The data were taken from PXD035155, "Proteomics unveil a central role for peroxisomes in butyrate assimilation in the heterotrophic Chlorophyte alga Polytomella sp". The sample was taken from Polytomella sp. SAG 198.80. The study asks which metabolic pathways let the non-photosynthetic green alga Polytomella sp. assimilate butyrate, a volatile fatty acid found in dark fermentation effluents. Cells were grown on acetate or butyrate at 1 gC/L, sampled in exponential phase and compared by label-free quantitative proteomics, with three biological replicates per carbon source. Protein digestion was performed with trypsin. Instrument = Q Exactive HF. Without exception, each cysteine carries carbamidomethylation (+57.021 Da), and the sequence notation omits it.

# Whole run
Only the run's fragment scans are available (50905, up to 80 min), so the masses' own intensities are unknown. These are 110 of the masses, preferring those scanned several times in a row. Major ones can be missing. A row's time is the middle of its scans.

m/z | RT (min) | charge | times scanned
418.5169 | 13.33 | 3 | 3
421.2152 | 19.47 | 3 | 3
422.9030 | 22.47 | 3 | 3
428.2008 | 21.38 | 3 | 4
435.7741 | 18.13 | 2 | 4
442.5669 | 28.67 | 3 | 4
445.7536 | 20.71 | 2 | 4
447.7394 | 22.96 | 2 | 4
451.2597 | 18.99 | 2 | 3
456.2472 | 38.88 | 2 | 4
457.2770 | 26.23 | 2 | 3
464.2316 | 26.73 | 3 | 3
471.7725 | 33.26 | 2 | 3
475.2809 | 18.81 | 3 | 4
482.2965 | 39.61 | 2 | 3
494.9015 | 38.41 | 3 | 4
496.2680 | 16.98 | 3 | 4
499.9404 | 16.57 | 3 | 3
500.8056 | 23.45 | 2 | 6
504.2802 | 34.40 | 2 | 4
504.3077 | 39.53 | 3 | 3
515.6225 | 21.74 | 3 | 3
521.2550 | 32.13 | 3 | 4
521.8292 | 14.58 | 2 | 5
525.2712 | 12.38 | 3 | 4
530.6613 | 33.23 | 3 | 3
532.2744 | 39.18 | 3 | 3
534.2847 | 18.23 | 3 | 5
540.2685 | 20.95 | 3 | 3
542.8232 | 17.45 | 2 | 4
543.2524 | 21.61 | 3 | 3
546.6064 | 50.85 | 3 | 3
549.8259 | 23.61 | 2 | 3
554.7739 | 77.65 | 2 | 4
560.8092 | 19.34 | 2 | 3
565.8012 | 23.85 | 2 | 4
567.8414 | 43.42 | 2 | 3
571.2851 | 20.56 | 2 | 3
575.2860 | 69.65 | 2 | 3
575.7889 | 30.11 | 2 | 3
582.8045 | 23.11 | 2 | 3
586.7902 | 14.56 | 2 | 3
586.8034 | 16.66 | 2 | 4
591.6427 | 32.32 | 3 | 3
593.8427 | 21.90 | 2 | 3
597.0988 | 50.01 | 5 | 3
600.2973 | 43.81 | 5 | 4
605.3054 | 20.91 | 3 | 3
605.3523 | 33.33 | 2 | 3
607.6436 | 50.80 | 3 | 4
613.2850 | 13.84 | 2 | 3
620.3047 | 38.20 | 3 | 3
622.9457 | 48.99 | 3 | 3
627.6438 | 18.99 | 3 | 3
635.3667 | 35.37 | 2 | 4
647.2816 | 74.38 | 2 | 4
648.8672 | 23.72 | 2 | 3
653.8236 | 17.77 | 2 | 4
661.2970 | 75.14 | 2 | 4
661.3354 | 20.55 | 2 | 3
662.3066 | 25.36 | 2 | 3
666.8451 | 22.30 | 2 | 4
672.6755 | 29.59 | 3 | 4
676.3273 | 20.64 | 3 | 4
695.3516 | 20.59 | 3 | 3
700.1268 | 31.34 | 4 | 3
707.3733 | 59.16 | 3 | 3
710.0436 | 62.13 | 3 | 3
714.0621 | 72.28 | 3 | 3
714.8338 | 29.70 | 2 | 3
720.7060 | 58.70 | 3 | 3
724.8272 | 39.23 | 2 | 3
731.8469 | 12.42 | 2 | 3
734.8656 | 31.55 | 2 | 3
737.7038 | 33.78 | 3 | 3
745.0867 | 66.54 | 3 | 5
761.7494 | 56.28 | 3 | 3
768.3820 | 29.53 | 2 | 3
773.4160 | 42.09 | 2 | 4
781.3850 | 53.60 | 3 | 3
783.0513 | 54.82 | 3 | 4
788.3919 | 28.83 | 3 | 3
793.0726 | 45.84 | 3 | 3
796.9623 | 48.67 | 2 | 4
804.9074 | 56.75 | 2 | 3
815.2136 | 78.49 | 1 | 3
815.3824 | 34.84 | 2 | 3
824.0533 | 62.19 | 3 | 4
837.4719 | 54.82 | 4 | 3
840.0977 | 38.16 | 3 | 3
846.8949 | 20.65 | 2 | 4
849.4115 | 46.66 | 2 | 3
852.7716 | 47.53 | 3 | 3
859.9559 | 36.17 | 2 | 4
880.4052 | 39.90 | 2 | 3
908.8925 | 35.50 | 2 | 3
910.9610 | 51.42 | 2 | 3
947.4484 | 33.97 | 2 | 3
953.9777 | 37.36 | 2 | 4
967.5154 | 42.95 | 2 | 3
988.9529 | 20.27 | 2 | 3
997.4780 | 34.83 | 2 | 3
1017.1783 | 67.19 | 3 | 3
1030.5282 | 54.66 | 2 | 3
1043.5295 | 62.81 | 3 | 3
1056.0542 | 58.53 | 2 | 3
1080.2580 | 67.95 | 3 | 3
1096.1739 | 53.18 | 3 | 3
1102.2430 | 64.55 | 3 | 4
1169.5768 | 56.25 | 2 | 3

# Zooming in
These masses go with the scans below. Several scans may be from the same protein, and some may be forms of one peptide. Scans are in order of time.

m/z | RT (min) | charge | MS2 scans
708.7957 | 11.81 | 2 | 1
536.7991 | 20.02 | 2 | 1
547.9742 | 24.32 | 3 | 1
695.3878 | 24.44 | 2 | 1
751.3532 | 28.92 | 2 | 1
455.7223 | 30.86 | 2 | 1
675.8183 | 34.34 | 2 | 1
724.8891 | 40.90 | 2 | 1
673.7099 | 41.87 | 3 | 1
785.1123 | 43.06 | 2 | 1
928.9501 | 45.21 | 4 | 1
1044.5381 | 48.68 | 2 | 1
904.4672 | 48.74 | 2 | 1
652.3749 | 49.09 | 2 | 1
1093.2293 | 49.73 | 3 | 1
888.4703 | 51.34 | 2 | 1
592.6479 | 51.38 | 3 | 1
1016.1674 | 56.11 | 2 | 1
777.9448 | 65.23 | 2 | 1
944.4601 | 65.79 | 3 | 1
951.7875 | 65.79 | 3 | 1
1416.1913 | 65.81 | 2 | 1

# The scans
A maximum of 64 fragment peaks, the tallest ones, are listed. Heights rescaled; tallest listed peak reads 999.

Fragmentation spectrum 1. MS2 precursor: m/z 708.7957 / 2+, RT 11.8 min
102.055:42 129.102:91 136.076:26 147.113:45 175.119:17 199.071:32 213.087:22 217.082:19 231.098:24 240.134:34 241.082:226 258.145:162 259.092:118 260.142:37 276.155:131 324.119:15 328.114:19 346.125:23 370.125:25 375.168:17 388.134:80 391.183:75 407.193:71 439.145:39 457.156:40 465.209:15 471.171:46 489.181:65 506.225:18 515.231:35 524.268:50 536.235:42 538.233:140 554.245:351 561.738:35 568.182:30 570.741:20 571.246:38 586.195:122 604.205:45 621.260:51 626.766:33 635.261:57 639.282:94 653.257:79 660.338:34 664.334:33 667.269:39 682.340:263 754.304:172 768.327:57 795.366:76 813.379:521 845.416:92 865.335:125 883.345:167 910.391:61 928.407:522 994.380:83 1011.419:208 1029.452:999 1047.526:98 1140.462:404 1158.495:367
Hits:
* (ac)-SEETDMKYDEK	very strong
From: H/ACA ribonucleoprotein complex subunit 2 (PPAR00522_LOCUS16426, A0A7S0VCD9, Polytomella parva)
Labelled peaks: y8 = 1029.452 | y7 = 928.407 | y6 = 813.379 | y9 = 1158.495 | y4 = 554.245 | y5 = 682.340 | b2-H2O = 241.082 | y2-H2O = 258.145 | internal DMKY = 538.233 | y2 = 276.155 | b5-H2O = 586.195 | b2 = 259.092 | y1-H2O = 129.102 | b3 = 388.134 | y6-H2O = 795.366 | y3 = 391.183 | y6^2+ = 407.193 | b4 = 489.181 | y7-H2O = 910.391 | y10-H2O^2+ = 635.261 | b4-H2O = 471.171 | y1 = 147.113 | b5 = 604.205 | a1 = 102.055 | y4-H2O = 536.235 | internal MK = 260.142 | y8^2+ = 515.231 | y5-H2O = 664.334 | internal TD-H2O = 199.071 | imm(Y) = 136.076 | b3-H2O = 370.125 | a2 = 231.098 | internal ETD = 346.125 | y9-H2O^2+ = 570.741 | internal ETD-H2O = 328.114 | internal TD = 217.082 | y8-H2O^2+ = 506.225 | internal DMK = 375.168

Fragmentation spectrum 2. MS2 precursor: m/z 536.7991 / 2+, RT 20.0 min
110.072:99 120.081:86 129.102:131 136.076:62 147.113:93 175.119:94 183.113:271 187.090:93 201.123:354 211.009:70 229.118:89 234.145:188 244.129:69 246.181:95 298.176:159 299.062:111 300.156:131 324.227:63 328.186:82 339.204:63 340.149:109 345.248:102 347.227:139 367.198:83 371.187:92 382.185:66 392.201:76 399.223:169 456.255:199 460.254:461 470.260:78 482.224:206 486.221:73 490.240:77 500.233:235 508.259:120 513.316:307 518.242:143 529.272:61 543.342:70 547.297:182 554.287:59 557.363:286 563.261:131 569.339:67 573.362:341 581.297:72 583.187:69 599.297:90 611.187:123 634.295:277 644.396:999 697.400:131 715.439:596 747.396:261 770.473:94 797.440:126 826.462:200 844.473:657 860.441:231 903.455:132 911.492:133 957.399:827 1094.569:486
Hits:
* EVEAAIDVVK	very strong
From: Clathrin/coatomer adaptor adaptin-like N-terminal domain-containing protein (PPAR00522_LOCUS16771, A0A7S0VJ97, Polytomella parva)
Labelled peaks: y6 = 644.396 | y8 = 844.473 | y7 = 715.439 | a2 = 201.123 | y5 = 573.362 | b5 = 500.233 | b5-H2O = 482.224 | y8-H2O = 826.462 | internal AIDV = 399.223 | internal VEA = 300.156 | y1-H2O = 129.102 | b3-H2O = 340.149 | y3 = 345.248 | y2 = 246.181 | y1 = 147.113 | b2 = 229.118 | internal IDV = 328.186

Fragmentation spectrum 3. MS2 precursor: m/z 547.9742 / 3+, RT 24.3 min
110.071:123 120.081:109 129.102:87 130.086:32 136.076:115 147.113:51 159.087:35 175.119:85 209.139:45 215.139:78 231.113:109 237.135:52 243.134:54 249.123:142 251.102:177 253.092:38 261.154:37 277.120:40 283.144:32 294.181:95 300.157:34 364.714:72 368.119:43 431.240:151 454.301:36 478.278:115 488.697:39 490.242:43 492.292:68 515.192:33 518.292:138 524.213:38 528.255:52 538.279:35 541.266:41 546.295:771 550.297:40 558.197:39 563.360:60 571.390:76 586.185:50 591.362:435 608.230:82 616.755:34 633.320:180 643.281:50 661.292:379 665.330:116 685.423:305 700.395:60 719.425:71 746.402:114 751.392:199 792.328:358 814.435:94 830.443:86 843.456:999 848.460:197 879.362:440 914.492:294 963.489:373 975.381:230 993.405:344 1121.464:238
Hits:
* HVAGILHAPIDTLER	very strong
From: Amidinotransferase (PPAR00522_LOCUS52, A0A7S0UIB9, Polytomella parva)
Labelled peaks: y7 = 843.456 | b6 = 591.362 | y8 = 914.492 | y5 = 633.320 | y4 = 518.292 | imm(H) = 110.071 | b5 = 478.278 | y6 = 746.402 | y1 = 175.119 | b7^2+ = 364.714 | b2 = 237.135 | a2 = 209.139

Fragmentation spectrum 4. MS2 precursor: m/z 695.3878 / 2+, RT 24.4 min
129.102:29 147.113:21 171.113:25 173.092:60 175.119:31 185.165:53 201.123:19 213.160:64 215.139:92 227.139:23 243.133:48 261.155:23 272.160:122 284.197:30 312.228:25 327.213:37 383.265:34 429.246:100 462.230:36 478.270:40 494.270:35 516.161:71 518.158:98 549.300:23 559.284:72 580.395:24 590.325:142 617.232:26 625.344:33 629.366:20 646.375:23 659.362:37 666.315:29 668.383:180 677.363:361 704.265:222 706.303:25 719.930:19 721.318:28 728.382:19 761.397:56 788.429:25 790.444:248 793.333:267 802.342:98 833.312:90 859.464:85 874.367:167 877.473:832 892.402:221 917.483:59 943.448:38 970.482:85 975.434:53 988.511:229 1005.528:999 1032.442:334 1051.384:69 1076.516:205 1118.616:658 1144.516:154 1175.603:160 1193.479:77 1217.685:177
Hits:
* TAVIQSLSGTGSLR	very strong
From: Aspartate aminotransferase (PPAR00522_LOCUS18601, A0A7S0YPE3, Polytomella parva)
Labelled peaks: y10 = 1005.528 | y9 = 877.473 | y11 = 1118.616 | y7 = 677.363 | y8 = 790.444 | y10-NH3 = 988.511 | y12 = 1217.685 | y6 = 590.325 | b3 = 272.160 | y9-H2O = 859.464 | b2 = 173.092 | y1 = 175.119 | internal AVI = 284.197 | internal AV = 171.113 | internal SL = 201.123
Likely interfering peptide: LVVALVSDESNNK, 2+, precursor 694.37. Ions: y1 = 147.113 | b2 = 213.160 | y2 = 261.155 | b3 = 312.228 | b4 = 383.265 | y4 = 462.230 | y6 = 706.303 | y7 = 793.333 | y8 = 892.402 | y10 = 1076.516

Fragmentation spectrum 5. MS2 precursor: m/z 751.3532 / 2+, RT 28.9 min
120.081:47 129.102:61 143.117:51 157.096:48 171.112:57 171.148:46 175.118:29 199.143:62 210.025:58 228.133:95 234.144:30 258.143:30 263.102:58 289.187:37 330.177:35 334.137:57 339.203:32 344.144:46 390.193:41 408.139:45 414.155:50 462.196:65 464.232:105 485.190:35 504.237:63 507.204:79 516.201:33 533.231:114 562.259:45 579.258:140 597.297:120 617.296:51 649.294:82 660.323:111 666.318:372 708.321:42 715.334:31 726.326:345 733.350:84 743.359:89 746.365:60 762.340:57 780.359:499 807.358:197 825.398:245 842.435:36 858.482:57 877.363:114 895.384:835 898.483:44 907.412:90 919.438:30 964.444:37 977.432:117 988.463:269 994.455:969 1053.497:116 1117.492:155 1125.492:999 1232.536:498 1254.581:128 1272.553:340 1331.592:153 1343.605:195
Hits:
* AVVDEYVFDTESK	very strong
From: Amidinotransferase (PPAR00522_LOCUS52, A0A7S0UIB9, Polytomella parva)
Labelled peaks: y10 = 1232.536 | y6 = 726.326 | y8 = 988.463 | y7 = 825.398 | y9 = 1117.492 | y11 = 1331.592 | y5 = 579.258 | y4 = 464.232 | internal VDEY = 507.204 | y1-H2O = 129.102 | b2 = 171.112 | a2 = 143.117 | imm(F) = 120.081 | internal VDE = 344.144 | internal DEY = 408.139 | y6-H2O = 708.321 | y2 = 234.144
Likely interfering peptide: VVISAPSNDAPM(ox)FVM(ox)GVNNEK, 3+, precursor 751.03. Ions: b2 = 199.143 | y3 = 390.193 | y4 = 504.237 | y6 = 660.323 | y7 = 807.358 | y9 = 1053.497

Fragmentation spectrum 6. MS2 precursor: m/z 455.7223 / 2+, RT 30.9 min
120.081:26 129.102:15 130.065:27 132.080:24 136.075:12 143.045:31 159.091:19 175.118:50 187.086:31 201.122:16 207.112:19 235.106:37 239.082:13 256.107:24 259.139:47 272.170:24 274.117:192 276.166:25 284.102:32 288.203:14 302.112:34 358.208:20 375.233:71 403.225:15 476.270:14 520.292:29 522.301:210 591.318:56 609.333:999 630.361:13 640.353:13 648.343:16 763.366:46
Hits:
* DWSFVTR	very strong
From: Aspartate aminotransferase (PPAR00522_LOCUS18601, A0A7S0YPE3, Polytomella parva)
Labelled peaks: y5 = 609.333 | y4 = 522.301 | a2 = 274.117 | y3 = 375.233 | y5-H2O = 591.318 | y1 = 175.118 | y2-NH3 = 259.139 | internal SF = 235.106 | b2 = 302.112 | b2-H2O = 284.102 | imm(F) = 120.081 | y2 = 276.166 | y3-NH3 = 358.208 | internal SF-CO = 207.112 | imm(W) = 159.091 | internal VT = 201.122

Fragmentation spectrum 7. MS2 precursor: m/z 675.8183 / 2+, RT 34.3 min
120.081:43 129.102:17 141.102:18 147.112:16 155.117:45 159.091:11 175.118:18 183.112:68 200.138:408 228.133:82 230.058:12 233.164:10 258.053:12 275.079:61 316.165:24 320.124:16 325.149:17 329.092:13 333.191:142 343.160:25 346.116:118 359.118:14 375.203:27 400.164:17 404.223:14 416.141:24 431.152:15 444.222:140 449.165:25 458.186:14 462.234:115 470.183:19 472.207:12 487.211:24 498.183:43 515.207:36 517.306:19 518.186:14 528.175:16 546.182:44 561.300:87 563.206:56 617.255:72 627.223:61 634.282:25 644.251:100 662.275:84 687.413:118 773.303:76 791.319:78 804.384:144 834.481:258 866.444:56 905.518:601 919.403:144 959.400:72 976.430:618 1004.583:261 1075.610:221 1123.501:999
Hits:
* NIFGDENVEWK	very strong
From: Aspartate aminotransferase (PPAR00522_LOCUS18601, A0A7S0YPE3, Polytomella parva)
Labelled peaks: y9 = 1123.501 | y8 = 976.430 | a2 = 200.138 | y6 = 804.384 | y7 = 919.403 | y2 = 333.191 | y3-H2O = 444.222 | y3 = 462.234 | y4 = 561.300 | b2 = 228.133 | b7-NH3 = 773.303 | y8-NH3 = 959.400 | imm(F) = 120.081 | b3 = 375.203 | internal ENV = 343.160 | internal FGDE = 449.165 | y2-NH3 = 316.165 | internal GDEN = 416.141 | y1-H2O = 129.102 | internal ENV-H2O = 325.149 | y1 = 147.112 | internal FGD = 320.124 | internal DEN = 359.118 | internal DENV = 458.186 | imm(W) = 159.091

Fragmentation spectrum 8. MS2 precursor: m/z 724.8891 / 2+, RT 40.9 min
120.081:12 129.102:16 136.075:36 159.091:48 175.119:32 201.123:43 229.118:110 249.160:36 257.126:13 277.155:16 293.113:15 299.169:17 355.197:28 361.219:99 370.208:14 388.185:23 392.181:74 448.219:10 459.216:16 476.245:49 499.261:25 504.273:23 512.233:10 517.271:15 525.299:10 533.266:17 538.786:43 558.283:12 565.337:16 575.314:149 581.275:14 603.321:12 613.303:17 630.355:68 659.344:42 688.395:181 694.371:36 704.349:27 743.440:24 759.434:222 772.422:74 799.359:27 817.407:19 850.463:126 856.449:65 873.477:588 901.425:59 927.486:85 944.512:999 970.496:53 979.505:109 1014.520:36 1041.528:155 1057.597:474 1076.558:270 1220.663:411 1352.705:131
Hits:
* VEYLANAIVDSVR	very strong
From: Aspartate aminotransferase (PPAR00522_LOCUS18601, A0A7S0YPE3, Polytomella parva)
Labelled peaks: y9 = 944.512 | y8 = 873.477 | y10 = 1057.597 | y11 = 1220.663 | y7 = 759.434 | y6 = 688.395 | y5 = 575.314 | b2 = 229.118 | y3 = 361.219 | y9-NH3 = 927.486 | b3 = 392.181 | b8-H2O = 856.449 | y4 = 476.245 | a2 = 201.123 | internal YL-CO = 249.160 | imm(Y) = 136.075 | y1 = 175.119 | internal LAN = 299.169 | internal YL = 277.155 | y4-NH3 = 459.216 | internal EY = 293.113 | internal LANA = 370.208 | internal ANA = 257.126

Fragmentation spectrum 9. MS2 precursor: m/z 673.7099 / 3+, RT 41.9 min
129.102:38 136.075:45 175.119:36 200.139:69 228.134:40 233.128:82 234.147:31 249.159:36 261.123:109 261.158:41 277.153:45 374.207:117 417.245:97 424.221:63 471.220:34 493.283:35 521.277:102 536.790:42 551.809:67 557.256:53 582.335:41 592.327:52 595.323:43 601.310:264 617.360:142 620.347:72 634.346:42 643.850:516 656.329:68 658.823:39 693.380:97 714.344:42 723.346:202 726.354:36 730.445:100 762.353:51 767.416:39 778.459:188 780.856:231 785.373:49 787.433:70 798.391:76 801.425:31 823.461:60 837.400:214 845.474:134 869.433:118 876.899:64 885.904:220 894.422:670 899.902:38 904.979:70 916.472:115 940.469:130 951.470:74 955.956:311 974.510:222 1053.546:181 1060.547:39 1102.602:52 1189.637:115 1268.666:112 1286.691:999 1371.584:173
Hits:
* IPYIFVPSKEDLGAAALSK	very strong
From: H/ACA ribonucleoprotein complex subunit 2 (PPAR00522_LOCUS16426, A0A7S0VCD9, Polytomella parva)
Labelled peaks: y13 = 1286.691 | y13^2+ = 643.850 | y10 = 974.510 | y7 = 617.360 | y9 = 845.474 | b3 = 374.207 | y12 = 1189.637 | y13-H2O = 1268.666 | internal PYIF = 521.277 | y8 = 730.445 | y14^2+ = 693.380 | internal PYIFV = 620.347 | y17^2+ = 904.979 | y11^2+ = 551.809 | internal YIF = 424.221 | y16^2+ = 823.461 | internal PSKED = 557.256 | y11 = 1102.602 | imm(Y) = 136.075 | y12^2+ = 595.323 | y1-H2O = 129.102 | y2 = 234.147 | b15^2+ = 801.425

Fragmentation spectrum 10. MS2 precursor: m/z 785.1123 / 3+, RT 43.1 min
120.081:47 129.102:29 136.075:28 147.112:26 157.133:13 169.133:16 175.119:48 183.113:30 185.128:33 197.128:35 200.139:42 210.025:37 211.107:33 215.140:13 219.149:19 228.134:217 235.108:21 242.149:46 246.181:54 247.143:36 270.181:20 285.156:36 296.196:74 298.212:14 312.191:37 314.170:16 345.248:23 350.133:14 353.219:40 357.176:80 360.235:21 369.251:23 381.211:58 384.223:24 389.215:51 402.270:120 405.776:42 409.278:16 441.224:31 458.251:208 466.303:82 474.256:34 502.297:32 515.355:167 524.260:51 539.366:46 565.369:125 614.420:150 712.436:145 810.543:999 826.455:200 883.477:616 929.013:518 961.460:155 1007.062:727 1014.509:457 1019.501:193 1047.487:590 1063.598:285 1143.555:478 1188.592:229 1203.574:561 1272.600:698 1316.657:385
Hits:
* LNLGVGAYRDENLQPVVLGVVK	very strong
From: Aspartate aminotransferase (PPAR00522_LOCUS18601, A0A7S0YPE3, Polytomella parva)
Labelled peaks: y8 = 810.543 | y19^2+ = 1007.062 | y17^2+ = 929.013 | y20^2+ = 1063.598 | b11 = 1188.592 | b2 = 228.134 | y5 = 515.355 | y6 = 614.420 | internal PVVLGV = 565.369 | y4 = 402.270 | internal PVVLG = 466.303 | internal ENL = 357.176 | internal PVV = 296.196 | b4-NH3 = 381.211 | y2 = 246.181 | a2 = 200.139 | y8^2+ = 405.776 | internal NLG = 285.156 | b2-NH3 = 211.107 | y1-H2O = 129.102 | imm(Y) = 136.075 | y1 = 147.112 | internal NLGV = 384.223 | y3 = 345.248 | internal VVLG = 369.251 | internal LGV = 270.181 | internal PVVL = 409.278
Likely interfering peptide: IAIEEMGGPTIPWR, 2+, precursor 785.41. Ions: y1 = 175.119 | b2 = 185.128 | b3 = 298.212 | y3 = 458.251 | y7 = 826.455 | y8 = 883.477 | y10 = 1143.555 | y11 = 1272.600

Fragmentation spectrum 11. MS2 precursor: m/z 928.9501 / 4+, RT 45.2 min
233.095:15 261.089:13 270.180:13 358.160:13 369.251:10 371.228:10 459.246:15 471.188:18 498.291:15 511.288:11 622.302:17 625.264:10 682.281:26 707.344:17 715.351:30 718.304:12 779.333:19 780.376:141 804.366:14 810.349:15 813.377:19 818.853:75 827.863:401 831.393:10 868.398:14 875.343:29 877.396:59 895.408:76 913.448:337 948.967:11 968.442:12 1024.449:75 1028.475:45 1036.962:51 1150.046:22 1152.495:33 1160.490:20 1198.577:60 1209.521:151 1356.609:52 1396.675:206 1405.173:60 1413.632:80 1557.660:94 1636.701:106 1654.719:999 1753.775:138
Hits:
* GMLEDLSSAPAGSVVLLHGCAHNPTGIDPTPEQWR	strong
From: Aspartate aminotransferase (PPAR00522_LOCUS18601, A0A7S0YPE3, Polytomella parva)
Labelled peaks: y7 = 913.448 | y12 = 1396.675 | y26^2+ = 1405.173 | y10 = 1198.577 | y18^2+ = 1036.962 | y8 = 1028.475 | y5 = 715.351 | y20^2+ = 1150.046 | internal LED = 358.160 | y17^2+ = 968.442

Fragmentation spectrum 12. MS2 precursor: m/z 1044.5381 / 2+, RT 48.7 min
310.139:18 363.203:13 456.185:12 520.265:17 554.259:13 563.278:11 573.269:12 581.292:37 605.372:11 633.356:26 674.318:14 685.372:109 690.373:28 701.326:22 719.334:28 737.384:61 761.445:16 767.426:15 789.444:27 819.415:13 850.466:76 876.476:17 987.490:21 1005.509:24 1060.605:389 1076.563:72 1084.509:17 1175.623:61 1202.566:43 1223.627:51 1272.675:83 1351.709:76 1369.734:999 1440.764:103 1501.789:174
Hits:
* FSGVEQAPPDPILGVSEAFK	strong
From: Aspartate aminotransferase (PPAR00522_LOCUS18601, A0A7S0YPE3, Polytomella parva)
Labelled peaks: y13 = 1369.734 | y10 = 1060.605 | y13^2+ = 685.372 | y14 = 1440.764 | y12 = 1272.675 | b13 = 1351.709 | y8 = 850.466 | y7 = 737.384 | y11 = 1175.623 | y5 = 581.292 | b7 = 719.334 | internal PPDPIL = 633.356 | b7-H2O = 701.326 | internal PPD = 310.139 | y5-H2O = 563.278

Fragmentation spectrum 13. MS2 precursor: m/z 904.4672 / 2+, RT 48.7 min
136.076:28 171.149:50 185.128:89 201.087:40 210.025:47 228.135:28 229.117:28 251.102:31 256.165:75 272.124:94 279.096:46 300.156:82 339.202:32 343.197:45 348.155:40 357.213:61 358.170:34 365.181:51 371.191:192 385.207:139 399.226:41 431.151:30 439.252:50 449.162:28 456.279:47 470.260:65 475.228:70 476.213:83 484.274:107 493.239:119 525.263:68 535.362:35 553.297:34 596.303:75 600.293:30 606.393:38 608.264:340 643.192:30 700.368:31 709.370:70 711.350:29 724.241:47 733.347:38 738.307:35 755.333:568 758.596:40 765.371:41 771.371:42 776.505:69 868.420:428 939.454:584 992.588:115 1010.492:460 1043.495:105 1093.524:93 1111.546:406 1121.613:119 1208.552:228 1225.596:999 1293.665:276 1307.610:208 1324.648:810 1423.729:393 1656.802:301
Hits:
* IAAEVVNTAALFDQW(diox)K	strong
From: Aspartate aminotransferase (PPAR00522_LOCUS18601, A0A7S0YPE3, Polytomella parva)
Labelled peaks: y11 = 1324.648 | y7 = 939.454 | y5 = 755.333 | y8 = 1010.492 | y6 = 868.420 | y9 = 1111.546 | y12 = 1423.729 | y4 = 608.264 | y10-NH3 = 1208.552 | y11-NH3 = 1307.610 | internal AAEV = 371.191 | b4 = 385.207 | y3 = 493.239 | b5 = 484.274 | internal AAE = 272.124 | y9-H2O = 1093.524 | b2 = 185.128 | y3-NH3 = 476.213 | internal AEV = 300.156 | b3 = 256.165 | y3-H2O = 475.228 | a4 = 357.213 | y2 = 365.181 | a5 = 456.279 | internal AEVV = 399.226 | y2-NH3 = 348.155 | internal AE = 201.087 | y5-NH3 = 738.307 | internal NTAA = 358.170 | internal EV = 229.117

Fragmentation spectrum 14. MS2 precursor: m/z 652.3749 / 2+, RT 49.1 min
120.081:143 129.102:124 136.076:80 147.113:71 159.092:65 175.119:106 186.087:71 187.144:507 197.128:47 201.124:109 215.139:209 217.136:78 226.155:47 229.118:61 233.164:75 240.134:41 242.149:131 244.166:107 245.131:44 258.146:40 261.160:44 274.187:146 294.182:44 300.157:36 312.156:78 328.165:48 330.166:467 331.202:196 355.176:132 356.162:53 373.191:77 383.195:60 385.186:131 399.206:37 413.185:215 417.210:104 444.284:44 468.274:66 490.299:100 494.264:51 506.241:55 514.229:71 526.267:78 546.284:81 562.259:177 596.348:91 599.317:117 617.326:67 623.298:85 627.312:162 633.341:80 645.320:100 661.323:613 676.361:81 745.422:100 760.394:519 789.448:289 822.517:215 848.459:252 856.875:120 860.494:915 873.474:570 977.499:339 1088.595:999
Hits:
* TLDIAMTLLSPK via the M+1 peak	very strong
From: Clathrin/coatomer adaptor adaptin-like N-terminal domain-containing protein (PPAR00522_LOCUS16771, A0A7S0VJ97, Polytomella parva)
Labelled peaks: y10 = 1088.595 | y8 = 860.494 | a2 = 187.144 | b3 = 330.166 | y7 = 789.448 | b2 = 215.139 | y3 = 331.202 | b6-H2O = 627.312 | y1-H2O = 129.102 | internal LS = 201.124 | y2 = 244.166 | b6 = 645.320 | b3-H2O = 312.156 | y1 = 147.113 | internal LD = 229.118 | b2-H2O = 197.128 | y2-H2O = 226.155 | y4 = 444.284 | internal DIA = 300.157

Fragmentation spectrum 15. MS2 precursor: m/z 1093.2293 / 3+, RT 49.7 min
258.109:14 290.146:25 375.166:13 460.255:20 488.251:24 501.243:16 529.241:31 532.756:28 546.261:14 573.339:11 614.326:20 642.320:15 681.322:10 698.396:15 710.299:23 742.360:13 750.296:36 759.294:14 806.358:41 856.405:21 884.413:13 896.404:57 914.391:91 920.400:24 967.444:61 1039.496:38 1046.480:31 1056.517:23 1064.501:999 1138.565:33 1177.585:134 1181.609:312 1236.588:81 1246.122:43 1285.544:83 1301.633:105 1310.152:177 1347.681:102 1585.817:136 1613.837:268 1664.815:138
Hits:
* LGFNNIQEPRPIYAPGYGLIPASQLYDDR	strong
From: K Homology domain-containing protein (PPAR00522_LOCUS10057, A0A7S0UW84, Polytomella parva)
Labelled peaks: y9 = 1064.501 | y21^2+ = 1181.609 | b14 = 1613.837 | y23^2+ = 1310.152 | y15 = 1664.815 | y10 = 1177.585 | y23-NH3^2+ = 1301.633 | y12 = 1347.681 | y8 = 967.444 | y7 = 896.404 | y22^2+ = 1246.122 | b5-NH3 = 529.241 | y9-H2O = 1046.480 | y9^2+ = 532.756 | y2 = 290.146 | internal PGYGL = 488.251 | b6-NH3 = 642.320 | internal PRPIYA = 698.396 | internal QE = 258.109 | b5 = 546.261 | internal PGYG = 375.166 | y5 = 681.322

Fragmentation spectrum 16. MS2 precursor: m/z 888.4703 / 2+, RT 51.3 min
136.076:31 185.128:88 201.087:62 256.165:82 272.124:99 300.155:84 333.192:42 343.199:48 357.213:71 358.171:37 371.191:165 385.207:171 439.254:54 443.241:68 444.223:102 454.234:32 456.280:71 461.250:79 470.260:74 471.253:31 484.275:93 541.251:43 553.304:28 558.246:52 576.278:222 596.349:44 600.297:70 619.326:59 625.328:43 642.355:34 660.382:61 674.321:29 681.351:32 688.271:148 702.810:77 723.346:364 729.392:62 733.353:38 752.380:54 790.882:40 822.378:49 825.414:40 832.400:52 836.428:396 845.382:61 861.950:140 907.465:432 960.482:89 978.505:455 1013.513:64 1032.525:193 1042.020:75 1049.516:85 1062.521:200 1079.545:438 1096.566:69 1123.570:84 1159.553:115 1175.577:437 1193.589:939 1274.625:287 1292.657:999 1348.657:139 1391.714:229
Compared with scan 13, the neutral mass is about 31.99 Da lighter. Shared peaks include scan 13's b2, b3, b4 and b5. Shifted by that mass: scan 13's y2 to 333.192, y3 to 461.250, y4 to 576.278, y5 to 723.346, y6 to 836.428.
Hits:
* IAAEVVNTAALFDQWK	very strong
From: Aspartate aminotransferase (PPAR00522_LOCUS18601, A0A7S0YPE3, Polytomella parva)
Labelled peaks: y11 = 1292.657 | y10 = 1193.589 | y8 = 978.505 | y9 = 1079.545 | y10-H2O = 1175.577 | y7 = 907.465 | y6 = 836.428 | y5 = 723.346 | y12 = 1391.714 | y4 = 576.278 | y9-NH3 = 1062.521 | b4 = 385.207 | internal AAEV = 371.191 | y3-NH3 = 444.223 | internal AAE = 272.124 | b5 = 484.275 | y8-H2O = 960.482 | b2 = 185.128 | internal AEV = 300.155 | b3 = 256.165 | y3 = 461.250 | a4 = 357.213 | a5 = 456.280 | y3-H2O = 443.241 | internal AE = 201.087 | y13-NH3^2+ = 752.380 | y2 = 333.192 | internal NTAA = 358.171

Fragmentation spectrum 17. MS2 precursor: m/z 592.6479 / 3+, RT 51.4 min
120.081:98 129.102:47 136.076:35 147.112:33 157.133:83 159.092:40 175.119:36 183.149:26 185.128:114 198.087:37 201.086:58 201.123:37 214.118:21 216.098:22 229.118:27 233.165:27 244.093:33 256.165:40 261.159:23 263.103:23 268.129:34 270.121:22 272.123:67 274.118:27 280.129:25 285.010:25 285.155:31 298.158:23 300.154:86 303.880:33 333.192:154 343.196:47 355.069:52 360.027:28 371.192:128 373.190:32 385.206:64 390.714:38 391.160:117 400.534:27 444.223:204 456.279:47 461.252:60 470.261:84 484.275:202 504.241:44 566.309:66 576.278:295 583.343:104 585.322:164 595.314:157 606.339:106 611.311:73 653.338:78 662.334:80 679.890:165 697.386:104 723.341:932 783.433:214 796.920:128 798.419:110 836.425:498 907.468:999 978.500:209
The same neutral mass as scan 16, at another charge and at about the same time. Recurring here: that scan's b5, y2, y3, y4, y5, y6, y7 and y8.
Hits:
* IAAEVVNTAALFDQWK	very strong
From: Aspartate aminotransferase (PPAR00522_LOCUS18601, A0A7S0YPE3, Polytomella parva)
Labelled peaks: y7 = 907.468 | y5 = 723.341 | y6 = 836.425 | y4 = 576.278 | y8 = 978.500 | y3-NH3 = 444.223 | b5 = 484.275 | y2 = 333.192 | internal AAEV = 371.192 | internal FDQ = 391.160 | b2 = 185.128 | b6 = 583.343 | b7 = 697.386 | imm(F) = 120.081 | internal AEV = 300.154 | a2 = 157.133 | internal AAE = 272.123 | b4 = 385.206 | y3 = 461.252 | internal AE = 201.086 | y1-H2O = 129.102 | a5 = 456.279 | internal LFDQ = 504.241 | imm(W) = 159.092 | b3 = 256.165 | internal EV-CO = 201.123 | internal NT-H2O = 198.087 | y1 = 147.112 | internal DQ = 244.093 | internal LF-CO = 233.165 | internal EV = 229.118 | y4-NH3^2+ = 280.129 | internal LF = 261.159 | internal FD = 263.103 | internal NT = 216.098 | internal VN = 214.118

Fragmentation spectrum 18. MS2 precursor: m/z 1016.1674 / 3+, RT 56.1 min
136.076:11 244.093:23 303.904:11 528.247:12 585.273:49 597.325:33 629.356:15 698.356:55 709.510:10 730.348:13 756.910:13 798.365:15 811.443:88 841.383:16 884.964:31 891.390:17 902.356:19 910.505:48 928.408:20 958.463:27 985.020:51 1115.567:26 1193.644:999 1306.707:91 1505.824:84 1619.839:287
Hits: none found

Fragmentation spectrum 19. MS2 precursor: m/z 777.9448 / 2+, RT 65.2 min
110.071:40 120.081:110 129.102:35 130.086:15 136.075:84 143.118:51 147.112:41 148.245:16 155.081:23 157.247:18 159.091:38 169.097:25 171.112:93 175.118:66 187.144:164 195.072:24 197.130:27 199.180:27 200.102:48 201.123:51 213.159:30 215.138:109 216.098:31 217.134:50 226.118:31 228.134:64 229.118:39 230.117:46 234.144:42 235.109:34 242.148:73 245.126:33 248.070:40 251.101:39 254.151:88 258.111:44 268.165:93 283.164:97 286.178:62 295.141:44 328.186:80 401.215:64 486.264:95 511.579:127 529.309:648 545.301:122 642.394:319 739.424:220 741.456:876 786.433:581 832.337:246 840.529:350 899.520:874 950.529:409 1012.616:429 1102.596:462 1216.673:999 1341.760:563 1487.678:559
Hits:
* TLAQEILQLIQER	moderate
From: t-SNARE coiled-coil homology domain-containing protein (PPAR00522_LOCUS6735, A0A7S0YDD8, Polytomella parva), if the peptide is right
Labelled peaks: y7 = 899.520 | y6 = 786.433 | y8 = 1012.616 | a2 = 187.144 | y4 = 545.301 | b2 = 215.138 | b3-H2O = 268.165 | y1 = 175.118 | b3 = 286.178 | b2-H2O = 197.130

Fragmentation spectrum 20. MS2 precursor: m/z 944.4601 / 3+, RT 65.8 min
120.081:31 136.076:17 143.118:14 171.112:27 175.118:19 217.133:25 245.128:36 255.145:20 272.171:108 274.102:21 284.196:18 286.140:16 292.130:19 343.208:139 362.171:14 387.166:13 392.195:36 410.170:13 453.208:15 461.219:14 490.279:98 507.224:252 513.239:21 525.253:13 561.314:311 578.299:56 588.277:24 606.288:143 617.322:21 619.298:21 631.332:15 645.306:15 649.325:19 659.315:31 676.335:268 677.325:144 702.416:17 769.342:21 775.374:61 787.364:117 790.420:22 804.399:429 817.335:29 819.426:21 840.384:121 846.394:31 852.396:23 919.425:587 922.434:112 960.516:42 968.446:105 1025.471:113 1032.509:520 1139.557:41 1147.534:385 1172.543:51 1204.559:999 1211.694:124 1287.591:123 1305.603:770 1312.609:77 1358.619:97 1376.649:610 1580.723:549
Hits:
* GLLPFFDVAYQGFATGDLDQDAFAPR	very strong
From: Aspartate aminotransferase (PPAR00522_LOCUS18601, A0A7S0YPE3, Polytomella parva)
Labelled peaks: y11 = 1204.559 | y12 = 1305.603 | y13 = 1376.649 | y8 = 919.425 | y15 = 1580.723 | y9 = 1032.509 | y7 = 804.399 | y10 = 1147.534 | y5 = 561.314 | y6 = 676.335 | internal PFFD = 507.224 | internal PFFDVA = 677.325 | internal PFFDV = 606.288 | y3 = 343.208 | y12-H2O = 1287.591 | y7-NH3 = 787.364 | y2 = 272.171 | y4 = 490.279 | y13-H2O = 1358.619 | b9 = 960.516 | internal PFF = 392.195 | internal PF = 245.128 | imm(F) = 120.081 | y6-NH3 = 659.315 | b2 = 171.112 | internal PF-CO = 217.133 | b7 = 790.420 | internal TGD = 274.102 | y2-NH3 = 255.145 | internal YQ = 292.130 | y1 = 175.118 | b3 = 284.196 | imm(Y) = 136.076 | internal DVA = 286.140 | internal FDV = 362.171 | a2 = 143.118 | internal FFD = 410.170

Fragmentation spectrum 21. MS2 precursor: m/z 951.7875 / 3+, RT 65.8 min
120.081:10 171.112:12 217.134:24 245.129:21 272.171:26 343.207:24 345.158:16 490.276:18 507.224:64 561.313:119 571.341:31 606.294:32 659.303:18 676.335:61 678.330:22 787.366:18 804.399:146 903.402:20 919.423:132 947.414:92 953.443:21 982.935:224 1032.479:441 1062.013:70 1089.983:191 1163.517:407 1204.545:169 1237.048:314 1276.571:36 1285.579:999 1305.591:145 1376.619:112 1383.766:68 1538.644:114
Hits: none found

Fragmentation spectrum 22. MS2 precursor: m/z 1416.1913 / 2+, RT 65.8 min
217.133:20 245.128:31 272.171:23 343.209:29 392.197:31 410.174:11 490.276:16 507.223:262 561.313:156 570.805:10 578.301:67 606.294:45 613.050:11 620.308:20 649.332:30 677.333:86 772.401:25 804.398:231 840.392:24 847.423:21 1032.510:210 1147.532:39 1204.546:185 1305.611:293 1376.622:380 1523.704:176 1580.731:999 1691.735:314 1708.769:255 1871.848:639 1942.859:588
Same neutral mass as scan 20, in a different charge state and at about the same time. The peaks in common include scan 20's y5, y7, y9, y10, y11, y12, y13 and y15.
Hits:
* GLLPFFDVAYQGFATGDLDQDAFAPR	very strong
From: Aspartate aminotransferase (PPAR00522_LOCUS18601, A0A7S0YPE3, Polytomella parva)
Labelled peaks: y15 = 1580.731 | y17 = 1871.848 | y13 = 1376.622 | y12 = 1305.611 | internal PFFD = 507.223 | y16 = 1708.769 | y7 = 804.398 | y9 = 1032.510 | y11 = 1204.546 | y14 = 1523.704 | y5 = 561.313 | internal PFFDV = 606.294 | y10 = 1147.532 | internal PFF = 392.197 | internal PF = 245.128 | y3 = 343.209 | b7-H2O = 772.401 | y2 = 272.171 | internal PF-CO = 217.133 | y4 = 490.276

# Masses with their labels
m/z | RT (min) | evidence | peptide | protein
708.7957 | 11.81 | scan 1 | (ac)-SEETDMKYDEK | H/ACA ribonucleoprotein complex subunit 2 (A0A7S0VCD9)
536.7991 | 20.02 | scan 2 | EVEAAIDVVK | Clathrin/coatomer adaptor adaptin-like N-terminal domain-containing protein (A0A7S0VJ97)
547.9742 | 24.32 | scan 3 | HVAGILHAPIDTLER | Amidinotransferase (A0A7S0UIB9)
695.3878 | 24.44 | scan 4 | TAVIQSLSGTGSLR | Aspartate aminotransferase (A0A7S0YPE3)
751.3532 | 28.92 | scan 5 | AVVDEYVFDTESK | Amidinotransferase (A0A7S0UIB9)
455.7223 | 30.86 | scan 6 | DWSFVTR | Aspartate aminotransferase (A0A7S0YPE3)
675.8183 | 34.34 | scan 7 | NIFGDENVEWK | Aspartate aminotransferase (A0A7S0YPE3)
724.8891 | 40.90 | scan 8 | VEYLANAIVDSVR | Aspartate aminotransferase (A0A7S0YPE3)
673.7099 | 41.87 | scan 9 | IPYIFVPSKEDLGAAALSK | H/ACA ribonucleoprotein complex subunit 2 (A0A7S0VCD9)
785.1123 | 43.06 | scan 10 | LNLGVGAYRDENLQPVVLGVVK | Aspartate aminotransferase (A0A7S0YPE3)
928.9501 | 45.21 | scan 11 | GMLEDLSSAPAGSVVLLHGCAHNPTGIDPTPEQWR | Aspartate aminotransferase (A0A7S0YPE3)
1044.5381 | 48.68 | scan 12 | FSGVEQAPPDPILGVSEAFK | Aspartate aminotransferase (A0A7S0YPE3)
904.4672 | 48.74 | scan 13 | IAAEVVNTAALFDQW(diox)K | Aspartate aminotransferase (A0A7S0YPE3)
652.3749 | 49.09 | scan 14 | TLDIAMTLLSPK via the M+1 peak | Clathrin/coatomer adaptor adaptin-like N-terminal domain-containing protein (A0A7S0VJ97)
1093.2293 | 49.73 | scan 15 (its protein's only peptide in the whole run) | LGFNNIQEPRPIYAPGYGLIPASQLYDDR | K Homology domain-containing protein (A0A7S0UW84) (rests on one peptide)
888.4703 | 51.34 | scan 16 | IAAEVVNTAALFDQWK | Aspartate aminotransferase (A0A7S0YPE3)
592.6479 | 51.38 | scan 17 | IAAEVVNTAALFDQWK | Aspartate aminotransferase (A0A7S0YPE3)
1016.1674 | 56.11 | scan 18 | unknown | -
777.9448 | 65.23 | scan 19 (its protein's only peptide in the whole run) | TLAQEILQLIQER (uncertain) | t-SNARE coiled-coil homology domain-containing protein (A0A7S0YDD8), if the peptide is right (rests on one peptide)
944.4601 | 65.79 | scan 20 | GLLPFFDVAYQGFATGDLDQDAFAPR | Aspartate aminotransferase (A0A7S0YPE3)
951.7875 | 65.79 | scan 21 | unknown | -
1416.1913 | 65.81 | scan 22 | GLLPFFDVAYQGFATGDLDQDAFAPR | Aspartate aminotransferase (A0A7S0YPE3)

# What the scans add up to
- Scans 1 and 9: 2 peptides of H/ACA ribonucleoprotein complex subunit 2 (PPAR00522_LOCUS16426, A0A7S0VCD9, Polytomella parva). These scans cover residues 2-12 and 88-106 of its 150 residues.
- Scans 2 and 14: 2 peptides of Clathrin/coatomer adaptor adaptin-like N-terminal domain-containing protein (PPAR00522_LOCUS16771, A0A7S0VJ97, Polytomella parva). These scans cover residues 341-352 and 471-480 of its 501 residues.
- Scans 3 and 5: 2 peptides of Amidinotransferase (PPAR00522_LOCUS52, A0A7S0UIB9, Polytomella parva). These scans cover residues 123-135 and 472-486 of its 500 residues.
- Scans 4, 6, 7, 8, 10, 11, 12, 13, 16, 17, 20 and 22: 9 peptides of Aspartate aminotransferase (PPAR00522_LOCUS18601, A0A7S0YPE3, Polytomella parva). These scans cover residues 49-68, 76-97, 142-155, 182-192, 208-242, 252-277, 341-356, 385-391 and 433-445 of its 450 residues.